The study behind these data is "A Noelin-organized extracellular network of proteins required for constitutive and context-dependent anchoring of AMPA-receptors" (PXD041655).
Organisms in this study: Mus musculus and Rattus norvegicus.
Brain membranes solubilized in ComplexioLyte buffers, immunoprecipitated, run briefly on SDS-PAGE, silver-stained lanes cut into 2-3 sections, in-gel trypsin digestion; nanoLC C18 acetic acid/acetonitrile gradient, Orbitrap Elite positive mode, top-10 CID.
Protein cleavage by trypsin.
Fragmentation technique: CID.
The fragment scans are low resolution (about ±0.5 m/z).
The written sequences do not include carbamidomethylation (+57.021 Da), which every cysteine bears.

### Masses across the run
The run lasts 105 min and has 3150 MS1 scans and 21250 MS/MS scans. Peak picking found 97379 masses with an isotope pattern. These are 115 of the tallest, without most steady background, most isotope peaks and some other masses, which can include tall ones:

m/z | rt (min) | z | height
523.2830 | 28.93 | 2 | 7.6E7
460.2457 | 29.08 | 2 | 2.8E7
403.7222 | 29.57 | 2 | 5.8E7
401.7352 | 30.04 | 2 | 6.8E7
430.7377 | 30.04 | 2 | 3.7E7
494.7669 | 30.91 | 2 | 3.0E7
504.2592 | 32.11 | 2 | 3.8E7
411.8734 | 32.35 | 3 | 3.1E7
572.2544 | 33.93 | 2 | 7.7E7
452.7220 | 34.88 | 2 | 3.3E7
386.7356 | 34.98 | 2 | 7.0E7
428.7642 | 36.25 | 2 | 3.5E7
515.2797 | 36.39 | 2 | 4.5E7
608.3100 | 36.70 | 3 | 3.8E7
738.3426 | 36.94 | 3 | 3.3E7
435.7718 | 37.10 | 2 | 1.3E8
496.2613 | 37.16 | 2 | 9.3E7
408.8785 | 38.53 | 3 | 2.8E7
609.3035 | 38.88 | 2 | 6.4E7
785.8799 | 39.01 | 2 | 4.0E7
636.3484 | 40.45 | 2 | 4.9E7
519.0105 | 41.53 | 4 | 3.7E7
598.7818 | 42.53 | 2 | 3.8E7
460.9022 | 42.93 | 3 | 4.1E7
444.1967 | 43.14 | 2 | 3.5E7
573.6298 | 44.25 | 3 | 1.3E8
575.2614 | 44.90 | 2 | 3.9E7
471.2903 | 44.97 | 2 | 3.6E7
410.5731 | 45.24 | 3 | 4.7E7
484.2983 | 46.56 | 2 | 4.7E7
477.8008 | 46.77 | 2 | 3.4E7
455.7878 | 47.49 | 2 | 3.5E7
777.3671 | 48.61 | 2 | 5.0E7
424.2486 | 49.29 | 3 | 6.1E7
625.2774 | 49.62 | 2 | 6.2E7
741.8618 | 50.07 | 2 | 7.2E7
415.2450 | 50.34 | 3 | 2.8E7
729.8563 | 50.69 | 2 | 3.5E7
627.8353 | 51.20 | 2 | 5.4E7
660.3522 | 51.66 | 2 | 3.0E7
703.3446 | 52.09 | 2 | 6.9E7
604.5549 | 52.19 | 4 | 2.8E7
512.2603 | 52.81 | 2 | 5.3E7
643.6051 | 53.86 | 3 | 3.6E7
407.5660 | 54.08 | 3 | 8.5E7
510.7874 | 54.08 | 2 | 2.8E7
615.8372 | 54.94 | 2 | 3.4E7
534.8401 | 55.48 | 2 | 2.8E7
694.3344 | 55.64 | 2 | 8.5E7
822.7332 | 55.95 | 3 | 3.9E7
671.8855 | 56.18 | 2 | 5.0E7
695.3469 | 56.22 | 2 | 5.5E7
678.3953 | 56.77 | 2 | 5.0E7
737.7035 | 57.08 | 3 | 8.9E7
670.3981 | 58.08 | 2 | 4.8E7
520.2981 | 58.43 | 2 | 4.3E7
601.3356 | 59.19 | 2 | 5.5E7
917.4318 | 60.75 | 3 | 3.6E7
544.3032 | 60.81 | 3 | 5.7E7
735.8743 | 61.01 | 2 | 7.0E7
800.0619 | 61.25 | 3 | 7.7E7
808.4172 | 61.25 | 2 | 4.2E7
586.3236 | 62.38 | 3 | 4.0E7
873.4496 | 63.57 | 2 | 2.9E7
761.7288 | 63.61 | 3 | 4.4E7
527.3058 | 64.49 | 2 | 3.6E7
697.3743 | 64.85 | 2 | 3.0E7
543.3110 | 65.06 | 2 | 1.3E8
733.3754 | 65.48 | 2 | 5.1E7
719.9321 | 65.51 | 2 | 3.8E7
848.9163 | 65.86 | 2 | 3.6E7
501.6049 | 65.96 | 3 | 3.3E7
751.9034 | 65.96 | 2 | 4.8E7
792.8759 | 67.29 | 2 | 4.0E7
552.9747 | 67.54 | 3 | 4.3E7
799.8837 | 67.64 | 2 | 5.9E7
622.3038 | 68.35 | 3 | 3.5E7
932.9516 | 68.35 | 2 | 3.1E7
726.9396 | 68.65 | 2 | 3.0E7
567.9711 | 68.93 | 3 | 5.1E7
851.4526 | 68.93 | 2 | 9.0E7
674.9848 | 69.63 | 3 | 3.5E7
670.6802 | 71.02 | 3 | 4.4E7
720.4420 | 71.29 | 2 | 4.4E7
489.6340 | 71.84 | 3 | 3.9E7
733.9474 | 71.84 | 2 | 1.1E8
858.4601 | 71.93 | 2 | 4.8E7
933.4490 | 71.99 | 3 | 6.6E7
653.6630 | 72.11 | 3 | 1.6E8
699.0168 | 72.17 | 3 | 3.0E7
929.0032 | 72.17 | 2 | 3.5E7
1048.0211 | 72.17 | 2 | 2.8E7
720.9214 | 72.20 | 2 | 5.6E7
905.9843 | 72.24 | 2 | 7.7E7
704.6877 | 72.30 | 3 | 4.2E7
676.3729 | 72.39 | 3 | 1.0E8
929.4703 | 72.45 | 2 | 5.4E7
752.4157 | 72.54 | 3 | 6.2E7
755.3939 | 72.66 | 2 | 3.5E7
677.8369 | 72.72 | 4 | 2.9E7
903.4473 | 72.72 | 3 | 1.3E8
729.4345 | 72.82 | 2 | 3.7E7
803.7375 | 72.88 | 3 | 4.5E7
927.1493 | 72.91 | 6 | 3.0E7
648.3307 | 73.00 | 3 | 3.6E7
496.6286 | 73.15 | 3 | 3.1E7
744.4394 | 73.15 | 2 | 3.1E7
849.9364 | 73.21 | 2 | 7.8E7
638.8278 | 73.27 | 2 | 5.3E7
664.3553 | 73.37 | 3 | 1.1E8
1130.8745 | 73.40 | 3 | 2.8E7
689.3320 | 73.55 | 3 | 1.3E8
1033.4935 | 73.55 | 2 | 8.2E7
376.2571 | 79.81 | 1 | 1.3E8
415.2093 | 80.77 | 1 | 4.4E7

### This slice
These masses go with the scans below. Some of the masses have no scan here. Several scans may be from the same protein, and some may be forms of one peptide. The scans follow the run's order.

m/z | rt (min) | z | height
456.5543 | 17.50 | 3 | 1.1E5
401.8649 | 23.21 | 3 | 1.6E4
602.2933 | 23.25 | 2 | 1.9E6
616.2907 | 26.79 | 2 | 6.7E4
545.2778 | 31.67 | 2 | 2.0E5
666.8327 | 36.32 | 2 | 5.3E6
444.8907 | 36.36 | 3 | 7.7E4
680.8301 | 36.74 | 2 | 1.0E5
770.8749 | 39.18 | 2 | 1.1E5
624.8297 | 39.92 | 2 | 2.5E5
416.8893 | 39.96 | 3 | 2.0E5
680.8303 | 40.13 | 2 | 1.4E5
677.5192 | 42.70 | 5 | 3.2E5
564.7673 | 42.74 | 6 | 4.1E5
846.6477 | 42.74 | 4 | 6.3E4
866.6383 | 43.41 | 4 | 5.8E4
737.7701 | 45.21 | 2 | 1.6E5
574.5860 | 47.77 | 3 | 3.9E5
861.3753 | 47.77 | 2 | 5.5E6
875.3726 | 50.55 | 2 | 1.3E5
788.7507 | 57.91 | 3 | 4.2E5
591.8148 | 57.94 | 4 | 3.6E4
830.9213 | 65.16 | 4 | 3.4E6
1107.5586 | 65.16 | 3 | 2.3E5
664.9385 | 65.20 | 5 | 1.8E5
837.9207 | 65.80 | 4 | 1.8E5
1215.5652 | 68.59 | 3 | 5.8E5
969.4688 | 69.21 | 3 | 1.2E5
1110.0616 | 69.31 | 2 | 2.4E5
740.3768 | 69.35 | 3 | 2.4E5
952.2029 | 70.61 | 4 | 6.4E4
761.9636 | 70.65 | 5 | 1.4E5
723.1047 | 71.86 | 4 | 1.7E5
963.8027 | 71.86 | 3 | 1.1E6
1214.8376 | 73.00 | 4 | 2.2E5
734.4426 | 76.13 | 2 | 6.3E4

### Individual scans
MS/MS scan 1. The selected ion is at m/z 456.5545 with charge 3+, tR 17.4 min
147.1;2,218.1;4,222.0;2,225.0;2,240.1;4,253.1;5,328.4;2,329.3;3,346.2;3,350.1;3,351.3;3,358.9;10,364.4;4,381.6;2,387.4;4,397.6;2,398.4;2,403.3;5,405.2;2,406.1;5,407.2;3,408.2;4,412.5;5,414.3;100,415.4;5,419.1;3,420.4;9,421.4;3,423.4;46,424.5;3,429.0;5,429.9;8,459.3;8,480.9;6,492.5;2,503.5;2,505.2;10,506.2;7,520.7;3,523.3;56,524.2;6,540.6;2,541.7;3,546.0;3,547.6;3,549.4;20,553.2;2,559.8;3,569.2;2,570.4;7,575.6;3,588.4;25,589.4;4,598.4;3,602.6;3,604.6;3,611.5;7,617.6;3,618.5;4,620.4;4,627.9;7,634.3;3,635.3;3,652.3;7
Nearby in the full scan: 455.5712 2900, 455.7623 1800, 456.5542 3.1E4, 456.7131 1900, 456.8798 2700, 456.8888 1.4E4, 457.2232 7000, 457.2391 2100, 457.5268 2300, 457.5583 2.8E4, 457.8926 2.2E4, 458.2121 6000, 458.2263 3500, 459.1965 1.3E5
ID: [Formyl]-NQHDEKELQAK, highly likely, 90%
Peaks accounted for: y1 = 147.1, y2 = 218.1, y3 = 346.2, y4 = 459.3, y5 = 588.4, y6++ = 358.9, y7++ = 423.4, y9++ = 549.4, b3 = 408.2, b4 = 523.3, b5 = 652.3, y7-H2O++ = 414.3, b4-H2O = 505.2, b4 isotope = 524.2, y5 isotope = 589.4

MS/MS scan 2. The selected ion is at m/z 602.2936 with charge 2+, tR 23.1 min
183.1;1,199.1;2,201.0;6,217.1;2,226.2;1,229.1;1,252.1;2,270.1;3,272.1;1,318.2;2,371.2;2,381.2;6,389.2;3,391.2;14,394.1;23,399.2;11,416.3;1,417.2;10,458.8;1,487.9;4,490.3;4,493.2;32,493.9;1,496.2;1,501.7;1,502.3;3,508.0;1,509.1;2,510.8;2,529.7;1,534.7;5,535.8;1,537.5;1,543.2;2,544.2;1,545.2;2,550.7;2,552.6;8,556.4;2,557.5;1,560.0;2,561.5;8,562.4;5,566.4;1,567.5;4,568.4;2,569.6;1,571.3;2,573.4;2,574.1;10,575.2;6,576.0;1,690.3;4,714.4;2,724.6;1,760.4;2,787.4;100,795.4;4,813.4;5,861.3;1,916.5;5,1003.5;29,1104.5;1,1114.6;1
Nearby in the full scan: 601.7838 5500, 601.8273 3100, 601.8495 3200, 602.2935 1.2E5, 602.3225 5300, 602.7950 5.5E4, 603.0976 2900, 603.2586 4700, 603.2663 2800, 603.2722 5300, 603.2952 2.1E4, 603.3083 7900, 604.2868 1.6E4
ID: VTSEPEAVSER, almost certain, 99%
Peaks accounted for: y3 = 391.2, y4 = 490.3, y5 = 561.5, y6 = 690.3, y7 = 787.4, y7++ = 394.1, y8 = 916.5, y9 = 1003.5, y9++ = 502.3, y10++ = 552.6, b2 = 201.0, b4 = 417.2, b8 = 813.4, y9-H2O++ = 493.2, b3-H2O = 270.1, b4-H2O = 399.2, b8-H2O = 795.4, a4 = 389.2

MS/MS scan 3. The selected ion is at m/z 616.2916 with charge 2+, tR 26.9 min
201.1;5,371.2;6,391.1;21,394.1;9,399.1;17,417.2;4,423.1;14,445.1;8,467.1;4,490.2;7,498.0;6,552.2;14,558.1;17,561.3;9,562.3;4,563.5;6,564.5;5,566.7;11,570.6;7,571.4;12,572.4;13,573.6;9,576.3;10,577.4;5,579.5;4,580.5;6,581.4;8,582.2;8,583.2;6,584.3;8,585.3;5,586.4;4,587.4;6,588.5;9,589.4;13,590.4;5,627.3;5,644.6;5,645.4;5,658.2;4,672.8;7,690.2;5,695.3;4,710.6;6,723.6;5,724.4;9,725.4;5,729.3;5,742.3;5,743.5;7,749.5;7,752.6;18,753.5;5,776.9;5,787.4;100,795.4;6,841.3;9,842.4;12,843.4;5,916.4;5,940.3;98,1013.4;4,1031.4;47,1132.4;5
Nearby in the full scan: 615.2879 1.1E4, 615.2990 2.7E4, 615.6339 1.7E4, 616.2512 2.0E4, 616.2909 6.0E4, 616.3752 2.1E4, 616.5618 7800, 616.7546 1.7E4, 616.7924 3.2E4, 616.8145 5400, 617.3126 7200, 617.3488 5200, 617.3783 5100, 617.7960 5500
Against scan 2, the neutral mass is about 28.00 Da heavier. The peaks in common include that scan's b2, y3, y4, y5, y7, y7++ and y8. Shifted by that mass, divided by the ion's charge: scan 2's b4 to 445.1, b8 to 841.3, y9 to 1031.4, y10++ to 566.7.
ID: VTS[Formyl]EPEAVSER, highly likely, 90%
Peaks accounted for: y3 = 391.1, y4 = 490.2, y5 = 561.3, y7 = 787.4, y7++ = 394.1, y8 = 916.4, y9 = 1031.4, y10 = 1132.4, y10++ = 566.7, b2 = 201.1, b4 = 445.1, b7 = 742.3, b8 = 841.3, y9-H2O = 1013.4, a4 = 417.2, y5 isotope = 562.3

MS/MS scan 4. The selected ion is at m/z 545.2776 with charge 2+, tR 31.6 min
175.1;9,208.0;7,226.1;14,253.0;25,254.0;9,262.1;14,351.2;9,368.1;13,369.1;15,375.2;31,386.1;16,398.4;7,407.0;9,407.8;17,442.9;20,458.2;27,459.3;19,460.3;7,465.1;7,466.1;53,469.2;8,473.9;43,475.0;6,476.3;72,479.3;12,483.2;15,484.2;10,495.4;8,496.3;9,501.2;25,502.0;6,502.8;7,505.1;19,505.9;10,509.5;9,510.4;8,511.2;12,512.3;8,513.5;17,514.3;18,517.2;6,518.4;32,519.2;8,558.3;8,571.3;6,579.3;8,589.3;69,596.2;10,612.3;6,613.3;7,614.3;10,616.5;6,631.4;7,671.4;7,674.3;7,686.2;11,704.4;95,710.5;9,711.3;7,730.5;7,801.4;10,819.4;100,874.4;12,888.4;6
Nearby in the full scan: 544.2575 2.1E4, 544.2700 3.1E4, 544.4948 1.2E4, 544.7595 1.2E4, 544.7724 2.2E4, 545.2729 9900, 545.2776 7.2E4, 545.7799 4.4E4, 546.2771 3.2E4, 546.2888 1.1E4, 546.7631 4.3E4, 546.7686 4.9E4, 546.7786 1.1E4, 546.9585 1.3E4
ID: [Formyl]-NKDDLTLSR, highly likely, 90%
Peaks accounted for: y1 = 175.1, y2 = 262.1, y3 = 375.2, y4 = 476.3, y5 = 589.3, y6 = 704.4, y7 = 819.4, b3 = 386.1, b4 = 501.2, b5 = 614.3, y5-H2O = 571.3, y7-H2O = 801.4, b2-H2O = 253.0, b3-H2O = 368.1, b3-NH3 = 369.1, b4-H2O = 483.2, b5-H2O = 596.2, y4-H2O or b8++ = 458.2, b4 isotope = 502.0

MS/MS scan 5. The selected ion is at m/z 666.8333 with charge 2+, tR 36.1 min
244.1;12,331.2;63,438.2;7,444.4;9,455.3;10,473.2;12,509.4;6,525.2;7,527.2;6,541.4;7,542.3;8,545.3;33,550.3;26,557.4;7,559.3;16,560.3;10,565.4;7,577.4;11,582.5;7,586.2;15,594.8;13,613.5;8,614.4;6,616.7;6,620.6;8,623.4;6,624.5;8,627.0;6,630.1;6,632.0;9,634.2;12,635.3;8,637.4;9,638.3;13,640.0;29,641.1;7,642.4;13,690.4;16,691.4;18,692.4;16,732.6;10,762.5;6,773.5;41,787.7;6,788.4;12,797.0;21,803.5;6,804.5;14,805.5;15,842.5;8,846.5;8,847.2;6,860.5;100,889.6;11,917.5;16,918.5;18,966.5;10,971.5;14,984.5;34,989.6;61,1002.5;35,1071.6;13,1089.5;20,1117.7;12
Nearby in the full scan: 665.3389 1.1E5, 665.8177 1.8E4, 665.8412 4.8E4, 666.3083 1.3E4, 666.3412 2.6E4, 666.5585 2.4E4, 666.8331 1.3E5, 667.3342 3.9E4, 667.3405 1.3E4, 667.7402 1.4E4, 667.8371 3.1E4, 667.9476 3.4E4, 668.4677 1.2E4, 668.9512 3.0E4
ID: GSAQESLDTISPK, almost certain, 99%
Peaks accounted for: y2 = 244.1, y3 = 331.2, y4 = 444.4, y5 = 545.3, y7 = 773.5, y8 = 860.5, y9 = 989.6, y10 = 1117.7, y10++ = 559.3, y11++ = 594.8, y12++ = 638.3, b5 = 473.2, b8 = 788.4, b10 = 1002.5, b11 = 1089.5, y8-H2O = 842.5, y9-H2O = 971.5, b5-H2O = 455.3, b6-H2O = 542.3, b10-H2O = 984.5, b11-H2O = 1071.6

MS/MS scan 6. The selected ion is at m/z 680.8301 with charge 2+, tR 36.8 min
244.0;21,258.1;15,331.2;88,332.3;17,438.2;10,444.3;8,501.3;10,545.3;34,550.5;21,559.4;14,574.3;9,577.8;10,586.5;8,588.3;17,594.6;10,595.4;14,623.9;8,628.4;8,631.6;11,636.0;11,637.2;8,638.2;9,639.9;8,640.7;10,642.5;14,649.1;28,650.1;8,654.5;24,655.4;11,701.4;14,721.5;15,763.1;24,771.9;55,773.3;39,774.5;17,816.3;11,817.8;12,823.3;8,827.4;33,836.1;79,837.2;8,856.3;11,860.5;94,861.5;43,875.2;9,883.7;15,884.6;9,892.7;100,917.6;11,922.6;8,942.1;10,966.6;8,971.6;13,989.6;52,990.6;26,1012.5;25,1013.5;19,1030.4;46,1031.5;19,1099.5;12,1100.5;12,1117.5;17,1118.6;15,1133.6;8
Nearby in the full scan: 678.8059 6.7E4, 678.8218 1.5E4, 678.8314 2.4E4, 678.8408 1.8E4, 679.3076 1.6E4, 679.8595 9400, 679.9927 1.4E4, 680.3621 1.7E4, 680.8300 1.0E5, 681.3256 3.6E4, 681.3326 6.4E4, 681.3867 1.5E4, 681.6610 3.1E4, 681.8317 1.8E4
Relative to scan 5, the neutral mass is about 27.99 Da heavier. Recurring here: that scan's y3, y4, y5, y7, y8, y9 and y10++. Shifted by that mass: that scan's b5 to 501.3, b8 to 816.3, b10 to 1030.4.
ID: [Formyl]-GSAQESLDTISPK, more likely than not, 70%; else GS[Formyl]AQESLDTISPK, less likely, 20%
The doubt is over which residue is modified.
Peaks accounted for, assuming the first: y3 = 331.2, y4 = 444.3, y5 = 545.3, y7 = 773.3, y8 = 860.5, y9 = 989.6, y10++ = 559.4, b3 = 244.0, b5 = 501.3, b6 = 588.3, b7 = 701.4, b8 = 816.3, b10 = 1030.4, b10-H2O = 1012.5, b11-H2O or y10-H2O = 1099.5, y10 or b11 = 1117.5, y7 isotope = 774.5, y8 isotope = 861.5, y9 isotope = 990.6, b10 isotope = 1031.5

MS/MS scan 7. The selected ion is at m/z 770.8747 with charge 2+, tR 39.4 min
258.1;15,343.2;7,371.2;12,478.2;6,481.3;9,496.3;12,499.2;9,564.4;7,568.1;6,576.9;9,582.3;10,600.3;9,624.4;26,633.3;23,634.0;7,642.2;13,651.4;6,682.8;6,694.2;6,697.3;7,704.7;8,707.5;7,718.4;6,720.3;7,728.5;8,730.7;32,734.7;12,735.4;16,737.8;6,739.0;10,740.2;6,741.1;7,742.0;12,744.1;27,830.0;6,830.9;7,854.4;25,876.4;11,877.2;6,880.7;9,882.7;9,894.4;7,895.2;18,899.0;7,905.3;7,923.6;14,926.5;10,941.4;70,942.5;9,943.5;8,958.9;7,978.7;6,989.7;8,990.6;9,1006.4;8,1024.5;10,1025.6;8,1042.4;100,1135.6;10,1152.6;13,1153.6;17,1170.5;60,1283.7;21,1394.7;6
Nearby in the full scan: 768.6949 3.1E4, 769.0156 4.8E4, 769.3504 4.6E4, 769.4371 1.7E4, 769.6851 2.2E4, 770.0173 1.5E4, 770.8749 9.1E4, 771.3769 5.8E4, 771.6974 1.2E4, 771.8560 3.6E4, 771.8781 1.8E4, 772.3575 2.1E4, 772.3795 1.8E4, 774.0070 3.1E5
ID: TGVIQTSTEQS[Formyl]FSK, about even, 45%; else TGVIQTSTEQSFS[Formyl]K, about even, 45%
The doubt is over which residue is modified.
Peaks accounted for, assuming the first: y4 = 496.3, y5 = 624.4, y7 = 854.4, y8 = 941.4, y9 = 1042.4, y10 = 1170.5, y11 = 1283.7, y11++ = 642.2, y13++ = 720.3, b3 = 258.1, b4 = 371.2, b5 = 499.2, b6 = 600.3, b13 = 1394.7, y4-H2O = 478.2, y9-H2O = 1024.5, y10-H2O = 1152.6, y10-NH3 = 1153.6, y10-H2O++ = 576.9, y11-H2O++ = 633.3, y12-H2O++ = 682.8, b5-H2O = 481.3, b6-H2O = 582.3, a4 = 343.2, y8 isotope = 942.5, y9-H2O isotope = 1025.6

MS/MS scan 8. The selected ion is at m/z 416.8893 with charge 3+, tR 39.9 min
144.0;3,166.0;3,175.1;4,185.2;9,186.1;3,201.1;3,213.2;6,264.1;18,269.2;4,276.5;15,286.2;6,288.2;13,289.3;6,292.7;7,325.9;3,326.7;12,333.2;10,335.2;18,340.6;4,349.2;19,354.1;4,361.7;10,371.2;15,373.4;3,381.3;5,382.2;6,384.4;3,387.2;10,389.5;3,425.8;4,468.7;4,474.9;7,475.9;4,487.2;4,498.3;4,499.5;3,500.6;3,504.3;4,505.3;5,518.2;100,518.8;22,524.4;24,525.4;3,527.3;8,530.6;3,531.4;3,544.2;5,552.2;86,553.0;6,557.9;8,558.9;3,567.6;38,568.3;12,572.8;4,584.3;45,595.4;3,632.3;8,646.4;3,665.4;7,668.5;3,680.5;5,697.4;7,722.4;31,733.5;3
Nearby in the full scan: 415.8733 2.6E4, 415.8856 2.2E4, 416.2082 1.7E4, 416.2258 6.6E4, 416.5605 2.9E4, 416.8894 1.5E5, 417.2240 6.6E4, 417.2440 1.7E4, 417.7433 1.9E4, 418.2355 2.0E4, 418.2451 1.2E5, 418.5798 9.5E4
ID: REIQGLFEEK, almost certain, 99%
Peaks accounted for: y4 = 552.2, y5 = 665.4, y5++ = 333.2, y6 = 722.4, y6++ = 361.7, y7++ = 425.8, b2 = 286.2, b4 = 527.3, b4++ = 264.1, b5 = 584.3, b5++ = 292.7, b6 = 697.4, b6++ = 349.2, b8++ = 487.2, y3-H2O = 387.2, b3-NH3 = 382.2, a3 = 371.2

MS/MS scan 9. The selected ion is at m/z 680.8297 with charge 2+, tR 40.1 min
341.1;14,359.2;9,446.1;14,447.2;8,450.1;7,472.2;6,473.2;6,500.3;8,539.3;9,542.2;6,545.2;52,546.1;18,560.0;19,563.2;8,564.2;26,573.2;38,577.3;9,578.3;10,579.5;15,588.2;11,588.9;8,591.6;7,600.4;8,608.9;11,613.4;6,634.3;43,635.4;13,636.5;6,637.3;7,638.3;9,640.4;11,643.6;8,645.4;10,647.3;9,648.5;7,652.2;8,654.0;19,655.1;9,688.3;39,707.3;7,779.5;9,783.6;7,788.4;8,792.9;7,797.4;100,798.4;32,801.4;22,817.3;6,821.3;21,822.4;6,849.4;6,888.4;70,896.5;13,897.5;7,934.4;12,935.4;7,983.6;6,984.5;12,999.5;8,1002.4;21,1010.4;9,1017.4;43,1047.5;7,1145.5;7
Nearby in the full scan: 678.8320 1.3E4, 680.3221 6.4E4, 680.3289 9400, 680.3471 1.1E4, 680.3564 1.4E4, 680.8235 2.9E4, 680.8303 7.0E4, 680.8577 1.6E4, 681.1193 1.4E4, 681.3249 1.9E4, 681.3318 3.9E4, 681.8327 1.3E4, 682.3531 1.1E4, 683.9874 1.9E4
Relative to scan 5, the neutral mass is about 27.99 Da heavier. Recurring here: that scan's b5, b8 and b10. Moved by the same mass: that scan's y3 to 359.2, y4 to 472.2, y5 to 573.2, y7 to 801.4, y8 to 888.4.
ID: GSAQESLDTIS[Formyl]PK, highly likely, 85%
Peaks accounted for: y3 = 359.2, y4 = 472.2, y5 = 573.2, y6 = 688.3, y7 = 801.4, y8 = 888.4, y9 = 1017.4, y10 = 1145.5, y11++ = 608.9, y12++ = 652.2, b5 = 473.2, b8 = 788.4, b10 = 1002.4, y3-H2O = 341.1, b6-H2O = 542.2, b10-H2O = 984.5

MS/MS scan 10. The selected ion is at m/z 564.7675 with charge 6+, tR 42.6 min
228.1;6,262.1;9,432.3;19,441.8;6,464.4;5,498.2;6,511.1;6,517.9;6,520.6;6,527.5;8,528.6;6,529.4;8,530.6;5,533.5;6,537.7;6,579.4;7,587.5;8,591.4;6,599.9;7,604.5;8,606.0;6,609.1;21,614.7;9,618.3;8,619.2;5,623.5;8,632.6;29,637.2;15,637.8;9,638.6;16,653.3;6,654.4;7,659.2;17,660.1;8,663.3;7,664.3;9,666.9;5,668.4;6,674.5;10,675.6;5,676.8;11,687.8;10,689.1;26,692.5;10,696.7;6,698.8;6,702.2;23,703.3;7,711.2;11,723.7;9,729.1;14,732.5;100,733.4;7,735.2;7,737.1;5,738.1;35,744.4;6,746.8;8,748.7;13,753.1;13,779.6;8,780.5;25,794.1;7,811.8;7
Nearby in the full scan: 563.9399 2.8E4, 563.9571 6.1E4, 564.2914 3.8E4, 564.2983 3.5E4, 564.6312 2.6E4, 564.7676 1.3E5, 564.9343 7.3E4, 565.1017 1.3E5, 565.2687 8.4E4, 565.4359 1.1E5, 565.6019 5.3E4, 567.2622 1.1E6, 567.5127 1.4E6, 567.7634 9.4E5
ID: APHWTSASLTEAAAHPHSPEMKDQGGAGEGLSR, highly likely, 90%
Peaks accounted for: y2 = 262.1, y4 = 432.3, y19+++ = 664.3, y20+++ or b20-H2O+++ = 687.8, y7 or b14-H2O++ = 689.1

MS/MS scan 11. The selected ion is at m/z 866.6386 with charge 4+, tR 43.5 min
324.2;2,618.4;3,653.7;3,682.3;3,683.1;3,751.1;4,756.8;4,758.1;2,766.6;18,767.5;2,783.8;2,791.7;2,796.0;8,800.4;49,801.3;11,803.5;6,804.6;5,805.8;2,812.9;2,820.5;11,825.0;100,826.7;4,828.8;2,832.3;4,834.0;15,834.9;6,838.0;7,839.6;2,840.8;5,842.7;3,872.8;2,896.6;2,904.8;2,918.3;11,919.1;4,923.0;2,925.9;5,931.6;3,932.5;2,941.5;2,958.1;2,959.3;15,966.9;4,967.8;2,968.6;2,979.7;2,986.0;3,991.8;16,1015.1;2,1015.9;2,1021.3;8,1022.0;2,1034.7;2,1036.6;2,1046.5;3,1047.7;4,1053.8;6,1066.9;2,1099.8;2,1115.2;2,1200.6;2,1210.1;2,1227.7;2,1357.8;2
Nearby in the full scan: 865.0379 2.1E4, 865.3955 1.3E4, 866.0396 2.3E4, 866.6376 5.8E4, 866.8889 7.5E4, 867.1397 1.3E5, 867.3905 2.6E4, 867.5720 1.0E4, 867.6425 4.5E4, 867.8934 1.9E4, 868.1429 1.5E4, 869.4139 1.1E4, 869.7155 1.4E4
ID: not identified

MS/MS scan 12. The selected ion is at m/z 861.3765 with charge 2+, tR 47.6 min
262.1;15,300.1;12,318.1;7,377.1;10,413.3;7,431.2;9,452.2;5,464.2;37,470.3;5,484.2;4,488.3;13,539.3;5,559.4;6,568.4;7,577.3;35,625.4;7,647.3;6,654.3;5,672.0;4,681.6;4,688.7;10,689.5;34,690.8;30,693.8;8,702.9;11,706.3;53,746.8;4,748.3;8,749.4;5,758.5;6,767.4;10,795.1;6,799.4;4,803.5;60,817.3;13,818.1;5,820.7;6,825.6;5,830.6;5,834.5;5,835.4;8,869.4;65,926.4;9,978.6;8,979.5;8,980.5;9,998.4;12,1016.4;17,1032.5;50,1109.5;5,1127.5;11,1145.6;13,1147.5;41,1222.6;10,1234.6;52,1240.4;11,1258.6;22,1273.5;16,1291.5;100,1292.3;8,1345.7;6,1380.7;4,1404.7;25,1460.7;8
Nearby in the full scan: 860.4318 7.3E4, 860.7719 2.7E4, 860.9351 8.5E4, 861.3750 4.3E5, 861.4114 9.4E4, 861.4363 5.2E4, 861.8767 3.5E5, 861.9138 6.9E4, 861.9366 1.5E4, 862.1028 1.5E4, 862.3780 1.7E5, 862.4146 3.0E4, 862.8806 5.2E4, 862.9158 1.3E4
ID: STELGSDYYELSDSR, almost certain, 99%
Peaks accounted for: y2 = 262.1, y3 = 377.1, y4 = 464.2, y5 = 577.3, y6 = 706.3, y7 = 869.4, y8 = 1032.5, y9 = 1147.5, y10 = 1234.6, y11 = 1291.5, y12 = 1404.7, y12++ = 702.9, y13++ = 767.4, b3 = 318.1, b4 = 431.2, b5 = 488.3, b9 = 1016.4, b10 = 1145.6, b11 = 1258.6, b12 = 1345.7, b13 = 1460.7, y5-H2O = 559.4, y11-H2O = 1273.5, y12-H2O++ = 693.8, b3-H2O = 300.1, b4-H2O = 413.3, b5-H2O = 470.3, b8-H2O = 835.4, b9-H2O = 998.4, b10-H2O = 1127.5

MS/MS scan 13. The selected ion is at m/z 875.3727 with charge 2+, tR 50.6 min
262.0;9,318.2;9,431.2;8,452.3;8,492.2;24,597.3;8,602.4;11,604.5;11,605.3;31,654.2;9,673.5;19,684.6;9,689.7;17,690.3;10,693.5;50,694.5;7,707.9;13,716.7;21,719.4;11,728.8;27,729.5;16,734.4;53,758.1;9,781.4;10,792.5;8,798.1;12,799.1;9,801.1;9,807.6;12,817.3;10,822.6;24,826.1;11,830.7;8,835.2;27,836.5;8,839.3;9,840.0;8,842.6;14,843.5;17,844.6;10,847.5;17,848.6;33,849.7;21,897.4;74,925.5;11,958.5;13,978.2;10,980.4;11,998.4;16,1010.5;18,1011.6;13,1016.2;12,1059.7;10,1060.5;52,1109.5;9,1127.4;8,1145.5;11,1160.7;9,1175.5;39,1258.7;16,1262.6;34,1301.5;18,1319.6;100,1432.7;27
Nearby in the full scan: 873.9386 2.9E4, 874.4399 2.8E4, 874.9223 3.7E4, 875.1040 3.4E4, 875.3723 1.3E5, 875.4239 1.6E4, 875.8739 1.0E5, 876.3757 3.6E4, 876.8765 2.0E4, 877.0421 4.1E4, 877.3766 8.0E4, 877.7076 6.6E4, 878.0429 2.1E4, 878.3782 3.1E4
Against scan 12, the neutral mass is about 27.99 Da heavier. Shared peaks include scan 12's b3, b4, b10, b11 and y2. Shifted by that mass: scan 12's y4 to 492.2, y5 to 605.3, y6 to 734.4, y7 to 897.4, y8 to 1060.5.
ID: STELGSDYYELS[Formyl]DSR, more likely than not, 75%; else STELGSDYYELSDS[Formyl]R, less likely, 10%
The doubt is over which residue is modified.
Peaks accounted for, assuming the first: y2 = 262.0, y4 = 492.2, y5 = 605.3, y6 = 734.4, y7 = 897.4, y8 = 1060.5, y9 = 1175.5, y10 = 1262.6, y11 = 1319.6, y12 = 1432.7, y13++ = 781.4, b3 = 318.2, b4 = 431.2, b7 = 690.3, b10 = 1145.5, b11 = 1258.7, y11-H2O = 1301.5, b9-H2O = 998.4, b10-H2O = 1127.4

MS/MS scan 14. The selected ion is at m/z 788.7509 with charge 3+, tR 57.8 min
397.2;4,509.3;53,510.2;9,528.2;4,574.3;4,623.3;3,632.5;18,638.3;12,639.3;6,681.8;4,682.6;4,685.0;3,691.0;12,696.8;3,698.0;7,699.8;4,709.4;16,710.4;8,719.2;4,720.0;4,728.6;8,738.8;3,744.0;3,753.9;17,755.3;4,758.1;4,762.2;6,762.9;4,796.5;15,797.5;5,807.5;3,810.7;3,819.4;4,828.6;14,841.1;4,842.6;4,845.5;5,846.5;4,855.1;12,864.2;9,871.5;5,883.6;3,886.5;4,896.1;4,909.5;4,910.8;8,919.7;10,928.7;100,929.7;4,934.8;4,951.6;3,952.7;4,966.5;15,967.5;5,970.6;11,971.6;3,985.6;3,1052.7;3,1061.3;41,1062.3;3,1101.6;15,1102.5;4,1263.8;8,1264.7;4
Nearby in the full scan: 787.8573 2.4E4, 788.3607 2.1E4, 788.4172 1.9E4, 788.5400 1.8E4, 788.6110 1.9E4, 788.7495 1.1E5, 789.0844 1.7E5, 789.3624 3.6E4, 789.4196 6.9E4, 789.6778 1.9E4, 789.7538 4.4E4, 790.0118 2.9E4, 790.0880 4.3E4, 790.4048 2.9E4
ID: KQSTEPSIVMPSIGLSAEPPAPK, almost certain, 99%
Peaks accounted for: y5 = 509.3, y6 = 638.3, y7 = 709.4, y8 = 796.5, y9 = 909.5, y10 = 966.5, y13 = 1263.8, y13++ = 632.5, y14++ = 698.0, y18++ = 896.1, b5 = 574.3, b8 = 871.5, b9 = 970.6, b10 = 1101.6, b16++ = 828.6, b17++ = 864.2, b18++ = 928.7, b21++ = 1061.3, b13-H2O++ = 691.0, b17-H2O++ = 855.1, b18-H2O++ = 919.7, y5 isotope = 510.2, y6 isotope = 639.3, y7 isotope = 710.4, y8 isotope = 797.5, y10 isotope = 967.5, b9 isotope = 971.6, b10 isotope = 1102.5, y13 isotope = 1264.7

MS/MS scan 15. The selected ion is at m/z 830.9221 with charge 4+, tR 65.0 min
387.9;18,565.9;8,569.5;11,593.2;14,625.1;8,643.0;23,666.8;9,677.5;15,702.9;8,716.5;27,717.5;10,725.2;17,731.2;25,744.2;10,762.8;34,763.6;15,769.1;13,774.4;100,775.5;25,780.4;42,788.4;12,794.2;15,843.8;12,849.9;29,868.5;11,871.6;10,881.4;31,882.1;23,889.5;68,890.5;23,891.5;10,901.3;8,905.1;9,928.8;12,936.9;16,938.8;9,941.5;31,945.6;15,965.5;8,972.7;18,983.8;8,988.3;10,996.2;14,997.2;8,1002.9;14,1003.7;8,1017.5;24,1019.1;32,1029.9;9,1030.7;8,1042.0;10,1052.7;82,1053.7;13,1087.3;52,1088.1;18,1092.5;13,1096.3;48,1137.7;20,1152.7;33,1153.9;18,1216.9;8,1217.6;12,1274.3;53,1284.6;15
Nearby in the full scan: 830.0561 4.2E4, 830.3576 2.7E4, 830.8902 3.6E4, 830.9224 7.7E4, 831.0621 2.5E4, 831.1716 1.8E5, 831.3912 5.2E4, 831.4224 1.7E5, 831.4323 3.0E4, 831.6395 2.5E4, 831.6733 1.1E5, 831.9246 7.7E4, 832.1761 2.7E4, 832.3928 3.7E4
ID: VSEGPRPFAPVFFQSDDKVSLQDPSALATSK, almost certain, 99%
Peaks accounted for: y7 = 677.5, y8 = 774.4, y8++ = 387.9, y9 = 889.5, y10 = 1017.5, y11++ = 565.9, y12 = 1217.6, y18++ = 945.6, y19++ = 1019.1, y20++ = 1092.5, y27+++ = 983.8, b9 = 941.5, b11 = 1137.7, b11++ = 569.5, b12 = 1284.6, b12++ = 643.0, b13++ = 716.5, b19++ = 1052.7, b20++ = 1096.3, b21++ = 1152.7, b22++ = 1216.9, b23++ = 1274.3, b20-H2O++ = 1087.3, y15++ or b14++ = 780.4, b16++ or y17++ = 881.4, b18++ or y28+++ = 1002.9, y8 isotope = 775.5, y9 isotope = 890.5

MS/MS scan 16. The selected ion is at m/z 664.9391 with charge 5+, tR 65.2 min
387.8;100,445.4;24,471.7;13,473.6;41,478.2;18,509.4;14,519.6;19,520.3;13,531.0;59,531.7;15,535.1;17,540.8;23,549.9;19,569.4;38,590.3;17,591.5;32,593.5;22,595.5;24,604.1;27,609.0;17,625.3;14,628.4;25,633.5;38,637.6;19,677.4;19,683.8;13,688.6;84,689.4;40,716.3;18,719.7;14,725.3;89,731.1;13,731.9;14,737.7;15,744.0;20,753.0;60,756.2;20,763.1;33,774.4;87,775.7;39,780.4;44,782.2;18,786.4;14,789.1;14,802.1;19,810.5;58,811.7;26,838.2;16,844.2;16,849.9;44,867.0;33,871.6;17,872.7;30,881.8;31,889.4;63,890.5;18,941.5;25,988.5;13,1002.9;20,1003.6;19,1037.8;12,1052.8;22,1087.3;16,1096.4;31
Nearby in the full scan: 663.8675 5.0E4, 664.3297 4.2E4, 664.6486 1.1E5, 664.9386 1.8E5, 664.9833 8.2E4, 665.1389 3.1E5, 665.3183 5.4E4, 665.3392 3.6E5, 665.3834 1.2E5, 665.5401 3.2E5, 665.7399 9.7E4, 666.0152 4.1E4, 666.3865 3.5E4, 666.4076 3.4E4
The same neutral mass as scan 15, at another charge and at about the same time. Recurring here: scan 15's b9, b11++, b19++, b20++, y7, y8, y8++ and y9.
ID: VSEGPRPFAPVFFQSDDKVSLQDPSALATSK, almost certain, 99%
Peaks accounted for: y6 = 590.3, y7 = 677.4, y8 = 774.4, y8++ = 387.8, y9 = 889.4, y9++ = 445.4, y10++ = 509.4, y16++ = 838.2, y24+++ = 867.0, b9 = 941.5, b11++ = 569.4, b19++ = 1052.8, b20++ = 1096.4, b23+++ = 849.9, y15++ or b14++ = 780.4, y17++ or b16++ = 881.8, b18++ or y28+++ = 1002.9, y9 isotope = 890.5

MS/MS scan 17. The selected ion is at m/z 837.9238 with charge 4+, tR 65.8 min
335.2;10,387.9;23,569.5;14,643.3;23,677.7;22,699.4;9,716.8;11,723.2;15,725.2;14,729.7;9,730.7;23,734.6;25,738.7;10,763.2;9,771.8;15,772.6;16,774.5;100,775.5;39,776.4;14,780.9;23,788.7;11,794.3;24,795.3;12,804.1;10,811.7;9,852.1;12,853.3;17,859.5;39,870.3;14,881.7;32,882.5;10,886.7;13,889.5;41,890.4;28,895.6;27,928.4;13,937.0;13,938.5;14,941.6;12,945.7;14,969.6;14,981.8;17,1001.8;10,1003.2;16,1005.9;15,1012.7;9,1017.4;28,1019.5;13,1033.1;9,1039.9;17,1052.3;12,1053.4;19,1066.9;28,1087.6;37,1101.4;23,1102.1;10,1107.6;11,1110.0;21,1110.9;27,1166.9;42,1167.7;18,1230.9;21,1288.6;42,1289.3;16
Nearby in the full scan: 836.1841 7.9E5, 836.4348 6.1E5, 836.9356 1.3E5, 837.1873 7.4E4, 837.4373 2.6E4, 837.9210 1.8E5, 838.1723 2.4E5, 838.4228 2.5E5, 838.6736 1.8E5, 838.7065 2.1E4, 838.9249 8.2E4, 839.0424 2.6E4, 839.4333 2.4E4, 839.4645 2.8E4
Relative to scan 15, this peptide measures about 28.01 Da heavier. The peaks in common include that scan's b9, b11++, y8, y8++, y9 and y10. Moved by the same mass, divided by the ion's charge: that scan's b20++ to 1110.0, b21++ to 1166.9, b22++ to 1230.9, b23++ to 1288.6, y19++ to 1033.1.
ID: VSEGPRPFAPVFFQSDDKVS[Formyl]LQDPSALATSK, highly likely, 85%
Peaks accounted for: y3 = 335.2, y8 = 774.5, y8++ = 387.9, y9 = 889.5, y10 = 1017.4, y15++ = 794.3, y16++ = 852.1, y17++ = 895.6, y19++ = 1033.1, b7 = 723.2, b9 = 941.6, b11++ = 569.5, b16++ = 881.7, b18++ = 1003.2, b20++ = 1110.0, b21++ = 1166.9, b22++ = 1230.9, b23++ = 1288.6, b23+++ = 859.5, b8 or y24-H2O+++ = 870.3, y8 isotope = 775.5, y9 isotope = 890.4

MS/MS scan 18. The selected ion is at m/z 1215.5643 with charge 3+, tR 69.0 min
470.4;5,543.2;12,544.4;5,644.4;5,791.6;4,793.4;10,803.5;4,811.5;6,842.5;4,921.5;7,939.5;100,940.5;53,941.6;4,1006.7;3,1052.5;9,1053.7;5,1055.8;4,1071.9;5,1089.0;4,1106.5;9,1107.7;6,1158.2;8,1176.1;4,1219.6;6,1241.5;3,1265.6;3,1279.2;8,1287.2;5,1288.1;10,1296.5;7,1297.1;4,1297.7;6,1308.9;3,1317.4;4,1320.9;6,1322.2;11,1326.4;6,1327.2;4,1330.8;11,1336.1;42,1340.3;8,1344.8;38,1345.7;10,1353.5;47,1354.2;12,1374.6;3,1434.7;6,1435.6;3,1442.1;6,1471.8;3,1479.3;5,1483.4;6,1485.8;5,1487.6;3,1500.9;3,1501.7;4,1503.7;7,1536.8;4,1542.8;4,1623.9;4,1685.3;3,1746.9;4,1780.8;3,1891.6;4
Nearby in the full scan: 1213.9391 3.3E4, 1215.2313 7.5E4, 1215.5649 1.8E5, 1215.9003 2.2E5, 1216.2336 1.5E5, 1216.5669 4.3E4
ID: GHDLSPLASDILTN[Deamidated]TSGSMDEGDDYLPPTTPAVEK, more likely than not, 80%; else GHDLSPLASDILTNTSGSMDEGDDYLPPTTPAVEK with an M+1 precursor, less likely, 10%
The extra dalton could be deamidation or an isotope peak.
Peaks accounted for, assuming the first: y5 = 543.2, y6 = 644.4, y8 = 842.5, y9 = 939.5, y9++ = 470.4, y10 = 1052.5, y12 = 1330.8, y16 = 1746.9, b11 = 1106.5, b12 = 1219.6, b15 = 1536.8, b16 = 1623.9, b21++ = 1071.9, b23++ = 1158.2, b25++ = 1297.1, b26++ = 1353.5, b33++ = 1685.3, y9-H2O = 921.5, b25-H2O++ = 1288.1, b26-H2O++ = 1344.8, y5 isotope = 544.4, y9 isotope = 940.5, y10 isotope = 1053.7, b11 isotope = 1107.7

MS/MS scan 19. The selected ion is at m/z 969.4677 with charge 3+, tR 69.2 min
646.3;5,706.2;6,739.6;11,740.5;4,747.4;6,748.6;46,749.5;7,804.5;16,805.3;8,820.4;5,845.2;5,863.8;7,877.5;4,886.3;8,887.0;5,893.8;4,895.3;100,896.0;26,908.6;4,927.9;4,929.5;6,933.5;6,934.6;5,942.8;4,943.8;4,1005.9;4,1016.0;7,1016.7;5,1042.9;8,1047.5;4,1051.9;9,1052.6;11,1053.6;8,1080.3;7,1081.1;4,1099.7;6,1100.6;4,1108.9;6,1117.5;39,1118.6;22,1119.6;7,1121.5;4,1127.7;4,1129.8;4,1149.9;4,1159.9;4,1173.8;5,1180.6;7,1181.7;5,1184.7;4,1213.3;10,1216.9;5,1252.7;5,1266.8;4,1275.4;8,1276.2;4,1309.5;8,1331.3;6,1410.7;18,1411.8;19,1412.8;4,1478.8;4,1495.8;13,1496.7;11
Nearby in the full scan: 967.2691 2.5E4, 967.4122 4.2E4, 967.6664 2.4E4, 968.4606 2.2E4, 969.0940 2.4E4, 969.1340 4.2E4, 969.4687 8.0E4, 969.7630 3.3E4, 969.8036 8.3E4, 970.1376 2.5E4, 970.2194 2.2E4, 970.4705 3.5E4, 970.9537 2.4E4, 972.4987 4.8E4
ID: DLQGM[Oxidation]EGEKLPPVPFAQ[Deamidated]TFGTNLEDR, more likely than not, 65%; else DLQGM[Oxidation]EGEKLPPVPFAQTFGTNLEDR with an M+1 precursor, less likely, 5%
Peaks accounted for, assuming the first: y5 = 646.3, y7 = 804.5, y9 = 1052.6, y11 = 1252.7, y13++ = 748.6, y16++ = 895.3, y21++ = 1173.8, b10 = 1117.5, b13 = 1410.7, b19++ = 1051.9, b24++ = 1309.5, y8-H2O = 933.5, y7 isotope = 805.3, y9 isotope = 1053.6, b10 isotope = 1118.6, b13 isotope = 1411.8

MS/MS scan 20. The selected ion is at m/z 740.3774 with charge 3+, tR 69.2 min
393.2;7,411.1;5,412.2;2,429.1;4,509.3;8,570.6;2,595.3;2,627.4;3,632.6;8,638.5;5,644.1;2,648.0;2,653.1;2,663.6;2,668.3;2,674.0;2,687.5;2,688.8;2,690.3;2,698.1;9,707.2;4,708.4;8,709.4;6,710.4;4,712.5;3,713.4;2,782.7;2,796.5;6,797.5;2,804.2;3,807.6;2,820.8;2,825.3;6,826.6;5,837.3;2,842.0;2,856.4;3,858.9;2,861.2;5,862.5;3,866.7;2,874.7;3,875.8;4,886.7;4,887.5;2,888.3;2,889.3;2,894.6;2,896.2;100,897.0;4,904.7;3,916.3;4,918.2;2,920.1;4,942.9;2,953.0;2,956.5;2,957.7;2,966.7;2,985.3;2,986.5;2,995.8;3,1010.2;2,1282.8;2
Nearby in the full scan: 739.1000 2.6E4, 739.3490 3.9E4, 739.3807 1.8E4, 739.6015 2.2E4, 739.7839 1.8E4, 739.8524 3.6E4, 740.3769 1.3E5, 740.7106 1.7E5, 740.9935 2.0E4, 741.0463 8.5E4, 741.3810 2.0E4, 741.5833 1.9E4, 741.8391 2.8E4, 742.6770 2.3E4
Relative to scan 14, this peptide measures about 145.12 Da lighter. The peaks in common include scan 14's y5, y6, y8, y10, y13++, y14++ and y18++. Shifted by that mass: scan 14's b5 to 429.1 (b4 here), b9 to 825.3 (b8 here).
ID: [Gln->pyro-Glu]-QSTEPSIVMPSIGLSAEPPAPK, highly likely, 90%
Peaks accounted for: y5 = 509.3, y6 = 638.5, y8 = 796.5, y10 = 966.7, y13++ = 632.6, y14++ = 698.1, y16++ = 804.2, y18++ = 896.2, b4 = 429.1, b8 = 825.3, b12++ = 627.4, b14++ = 712.5, b18++ = 904.7, b4-H2O = 411.1, b6-H2O = 595.3, b7-H2O = 708.4, y8 isotope = 797.5

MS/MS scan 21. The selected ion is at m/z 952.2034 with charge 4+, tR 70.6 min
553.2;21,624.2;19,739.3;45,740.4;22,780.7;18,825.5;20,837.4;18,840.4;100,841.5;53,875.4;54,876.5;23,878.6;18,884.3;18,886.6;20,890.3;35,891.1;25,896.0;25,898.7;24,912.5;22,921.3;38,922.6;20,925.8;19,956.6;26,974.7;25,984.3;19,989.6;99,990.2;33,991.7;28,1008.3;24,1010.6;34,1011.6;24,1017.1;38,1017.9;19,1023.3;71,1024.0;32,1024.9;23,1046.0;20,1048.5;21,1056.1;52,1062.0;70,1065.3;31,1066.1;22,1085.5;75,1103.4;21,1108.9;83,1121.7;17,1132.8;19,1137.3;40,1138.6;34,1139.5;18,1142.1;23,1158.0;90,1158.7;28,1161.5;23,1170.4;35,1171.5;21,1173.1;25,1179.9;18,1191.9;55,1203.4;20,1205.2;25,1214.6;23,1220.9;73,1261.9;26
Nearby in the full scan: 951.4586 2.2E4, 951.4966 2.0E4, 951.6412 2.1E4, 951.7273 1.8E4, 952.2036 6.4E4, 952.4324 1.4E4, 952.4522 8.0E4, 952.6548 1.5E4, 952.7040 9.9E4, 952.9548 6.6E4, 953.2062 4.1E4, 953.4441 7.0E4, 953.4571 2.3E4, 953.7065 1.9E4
ID: EDQKGQEHTIDELKQDSFPISLEQAVTDAAM[Oxidation]TSK, highly likely, 90%
Peaks accounted for: y5 = 553.2, y6 = 624.2, y7 = 739.3, y8 = 840.4, y10 = 1010.6, y11 = 1138.6, y21++ = 1142.1, b17++ = 991.7, b18++ = 1065.3, b20++ = 1170.4, b27+++ = 1023.3, b29+++ = 1085.5, b31+++ = 1158.0, b32+++ = 1191.9, b33+++ = 1220.9, b23+++ or b15++ = 890.3, y18++ or b25+++ = 956.6, y7 isotope = 740.4, y8 isotope = 841.5, y10 isotope = 1011.6, y11 isotope = 1139.5

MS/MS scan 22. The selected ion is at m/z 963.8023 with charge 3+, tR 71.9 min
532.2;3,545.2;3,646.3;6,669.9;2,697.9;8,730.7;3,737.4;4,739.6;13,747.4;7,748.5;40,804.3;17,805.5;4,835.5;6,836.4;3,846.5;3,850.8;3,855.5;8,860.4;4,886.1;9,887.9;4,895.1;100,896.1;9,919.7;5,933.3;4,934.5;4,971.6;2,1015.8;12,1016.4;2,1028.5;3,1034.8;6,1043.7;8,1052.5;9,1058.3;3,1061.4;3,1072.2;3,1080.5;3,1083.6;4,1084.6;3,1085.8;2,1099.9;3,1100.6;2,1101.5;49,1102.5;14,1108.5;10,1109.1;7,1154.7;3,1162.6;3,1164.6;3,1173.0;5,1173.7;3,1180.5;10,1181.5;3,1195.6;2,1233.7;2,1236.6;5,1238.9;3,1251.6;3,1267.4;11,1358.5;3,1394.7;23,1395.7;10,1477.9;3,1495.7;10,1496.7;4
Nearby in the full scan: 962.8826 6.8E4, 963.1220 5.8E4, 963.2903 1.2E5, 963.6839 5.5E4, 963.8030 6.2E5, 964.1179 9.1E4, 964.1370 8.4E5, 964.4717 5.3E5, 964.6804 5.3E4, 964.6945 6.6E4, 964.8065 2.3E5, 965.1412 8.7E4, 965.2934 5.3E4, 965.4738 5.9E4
ID: DLQGMEGEKLPPVPFAQTFGTNLEDR, almost certain, 99%
Peaks accounted for: y4 = 532.2, y5 = 646.3, y6 = 747.4, y7 = 804.3, y9 = 1052.5, y10 = 1180.5, y11 = 1251.6, y13 = 1495.7, y13++ = 748.5, y16++ = 895.1, y18++ = 1015.8, y20++ = 1108.5, y21++ = 1173.0, y23++ = 1267.4, b5 = 545.2, b8 = 860.4, b10 = 1101.5, b13 = 1394.7, b13++ = 697.9, b16++ = 855.5, b20++ = 1072.2, y10-H2O = 1162.6, y16-H2O++ = 886.1, b10-H2O = 1083.6, y20+++ or y13-H2O++ = 739.6, y7 isotope = 805.5, b10-H2O isotope = 1084.6, b10 isotope = 1102.5, y10 isotope = 1181.5, b13 isotope = 1395.7, y13 isotope = 1496.7

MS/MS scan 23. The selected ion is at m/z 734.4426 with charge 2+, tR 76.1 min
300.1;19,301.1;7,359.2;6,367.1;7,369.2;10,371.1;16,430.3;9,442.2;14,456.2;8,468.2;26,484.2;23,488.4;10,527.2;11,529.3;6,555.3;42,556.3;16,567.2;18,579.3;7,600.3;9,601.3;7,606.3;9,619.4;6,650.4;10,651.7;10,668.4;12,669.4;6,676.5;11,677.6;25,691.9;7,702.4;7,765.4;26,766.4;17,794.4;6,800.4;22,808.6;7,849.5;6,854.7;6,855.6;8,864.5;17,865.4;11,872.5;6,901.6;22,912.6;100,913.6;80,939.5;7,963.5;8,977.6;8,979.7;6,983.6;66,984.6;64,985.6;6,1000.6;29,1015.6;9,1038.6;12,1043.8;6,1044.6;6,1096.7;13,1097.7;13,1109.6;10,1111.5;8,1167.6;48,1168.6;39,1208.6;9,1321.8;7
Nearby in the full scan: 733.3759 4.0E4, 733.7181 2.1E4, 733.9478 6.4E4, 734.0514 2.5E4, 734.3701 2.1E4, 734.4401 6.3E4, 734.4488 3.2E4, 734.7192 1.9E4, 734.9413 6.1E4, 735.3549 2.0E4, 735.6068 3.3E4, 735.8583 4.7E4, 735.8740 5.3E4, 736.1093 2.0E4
ID: [Formyl]-IVQVVTAEAVAVLK, more likely than not, 80%
Peaks accounted for: y3 = 359.2, y4 = 430.3, y5 = 529.3, y6 = 600.3, y8 = 800.4, y9 = 901.6, y10 = 1000.6, b3 = 369.2, b4 = 468.2, b5 = 567.2, b6 = 668.4, b9 = 939.5, b10 = 1038.6, b11 = 1109.6, b12 = 1208.6, b13 = 1321.8, b6-H2O = 650.4, b6 isotope = 669.4

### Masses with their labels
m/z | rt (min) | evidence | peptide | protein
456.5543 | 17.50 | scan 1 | [Formyl]-NQHDEKELQAK | Map2
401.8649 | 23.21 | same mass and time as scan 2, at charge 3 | VTSEPEAVSER | Map2
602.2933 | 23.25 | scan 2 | VTSEPEAVSER | Map2
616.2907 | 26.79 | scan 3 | VTS[Formyl]EPEAVSER | Map2
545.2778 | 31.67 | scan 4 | [Formyl]-NKDDLTLSR | Map2
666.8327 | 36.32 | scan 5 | GSAQESLDTISPK | Map2
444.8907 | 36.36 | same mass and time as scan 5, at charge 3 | GSAQESLDTISPK | Map2
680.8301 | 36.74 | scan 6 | [Formyl]-GSAQESLDTISPK (site uncertain) | Map2
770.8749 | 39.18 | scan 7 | TGVIQTSTEQS[Formyl]FSK (site uncertain) | Map2
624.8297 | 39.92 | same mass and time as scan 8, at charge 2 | REIQGLFEEK | Map2
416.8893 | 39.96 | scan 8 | REIQGLFEEK | Map2
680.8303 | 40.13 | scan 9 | GSAQESLDTIS[Formyl]PK | Map2
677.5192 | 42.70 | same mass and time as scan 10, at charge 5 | APHWTSASLTEAAAHPHSPEMKDQGGAGEGLSR | Map2
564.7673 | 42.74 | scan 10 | APHWTSASLTEAAAHPHSPEMKDQGGAGEGLSR | Map2
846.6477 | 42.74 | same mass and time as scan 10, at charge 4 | APHWTSASLTEAAAHPHSPEMKDQGGAGEGLSR | Map2
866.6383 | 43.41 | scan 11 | not assigned | -
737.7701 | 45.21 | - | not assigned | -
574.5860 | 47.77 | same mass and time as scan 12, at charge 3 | STELGSDYYELSDSR | Map2
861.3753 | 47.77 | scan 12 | STELGSDYYELSDSR | Map2
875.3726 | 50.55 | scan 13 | STELGSDYYELS[Formyl]DSR (site uncertain) | Map2
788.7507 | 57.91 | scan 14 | KQSTEPSIVMPSIGLSAEPPAPK | Map2
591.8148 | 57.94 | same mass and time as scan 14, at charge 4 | KQSTEPSIVMPSIGLSAEPPAPK | Map2
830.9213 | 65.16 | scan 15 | VSEGPRPFAPVFFQSDDKVSLQDPSALATSK | Map2
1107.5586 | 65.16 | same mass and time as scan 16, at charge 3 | VSEGPRPFAPVFFQSDDKVSLQDPSALATSK | Map2
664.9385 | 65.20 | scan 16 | VSEGPRPFAPVFFQSDDKVSLQDPSALATSK | Map2
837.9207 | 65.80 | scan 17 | VSEGPRPFAPVFFQSDDKVS[Formyl]LQDPSALATSK | Map2
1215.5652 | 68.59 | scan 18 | GHDLSPLASDILTN[Deamidated]TSGSMDEGDDYLPPTTPAVEK (uncertain) | Map2
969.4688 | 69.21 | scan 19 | DLQGM[Oxidation]EGEKLPPVPFAQ[Deamidated]TFGTNLEDR (uncertain) | Map2, if the peptide is right
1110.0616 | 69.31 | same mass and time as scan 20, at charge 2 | [Gln->pyro-Glu]-QSTEPSIVMPSIGLSAEPPAPK | Map2
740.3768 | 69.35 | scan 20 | [Gln->pyro-Glu]-QSTEPSIVMPSIGLSAEPPAPK | Map2
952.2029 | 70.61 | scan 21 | EDQKGQEHTIDELKQDSFPISLEQAVTDAAM[Oxidation]TSK | Map2
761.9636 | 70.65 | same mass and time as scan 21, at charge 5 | EDQKGQEHTIDELKQDSFPISLEQAVTDAAM[Oxidation]TSK | Map2
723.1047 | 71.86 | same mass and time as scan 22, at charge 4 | DLQGMEGEKLPPVPFAQTFGTNLEDR | Map2
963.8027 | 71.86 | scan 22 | DLQGMEGEKLPPVPFAQTFGTNLEDR | Map2
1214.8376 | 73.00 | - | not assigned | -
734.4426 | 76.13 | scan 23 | [Formyl]-IVQVVTAEAVAVLK (uncertain) | Map2, if the peptide is right

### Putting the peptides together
- Scans 1, 2, 3, 4, 5, 6, 7, 8, 9, 10, 12, 13, 14, 15, 16, 17, 18, 20, 21 and 22: 14 peptides of Microtubule-associated protein 2 (Map2, P20357). These scans cover residues 11-43, 210-258, 332-362, 466-513, 518-538, 583-621, 678-686 and 722-756 of its 1828 residues. Scans 19 and 23 may belong here too.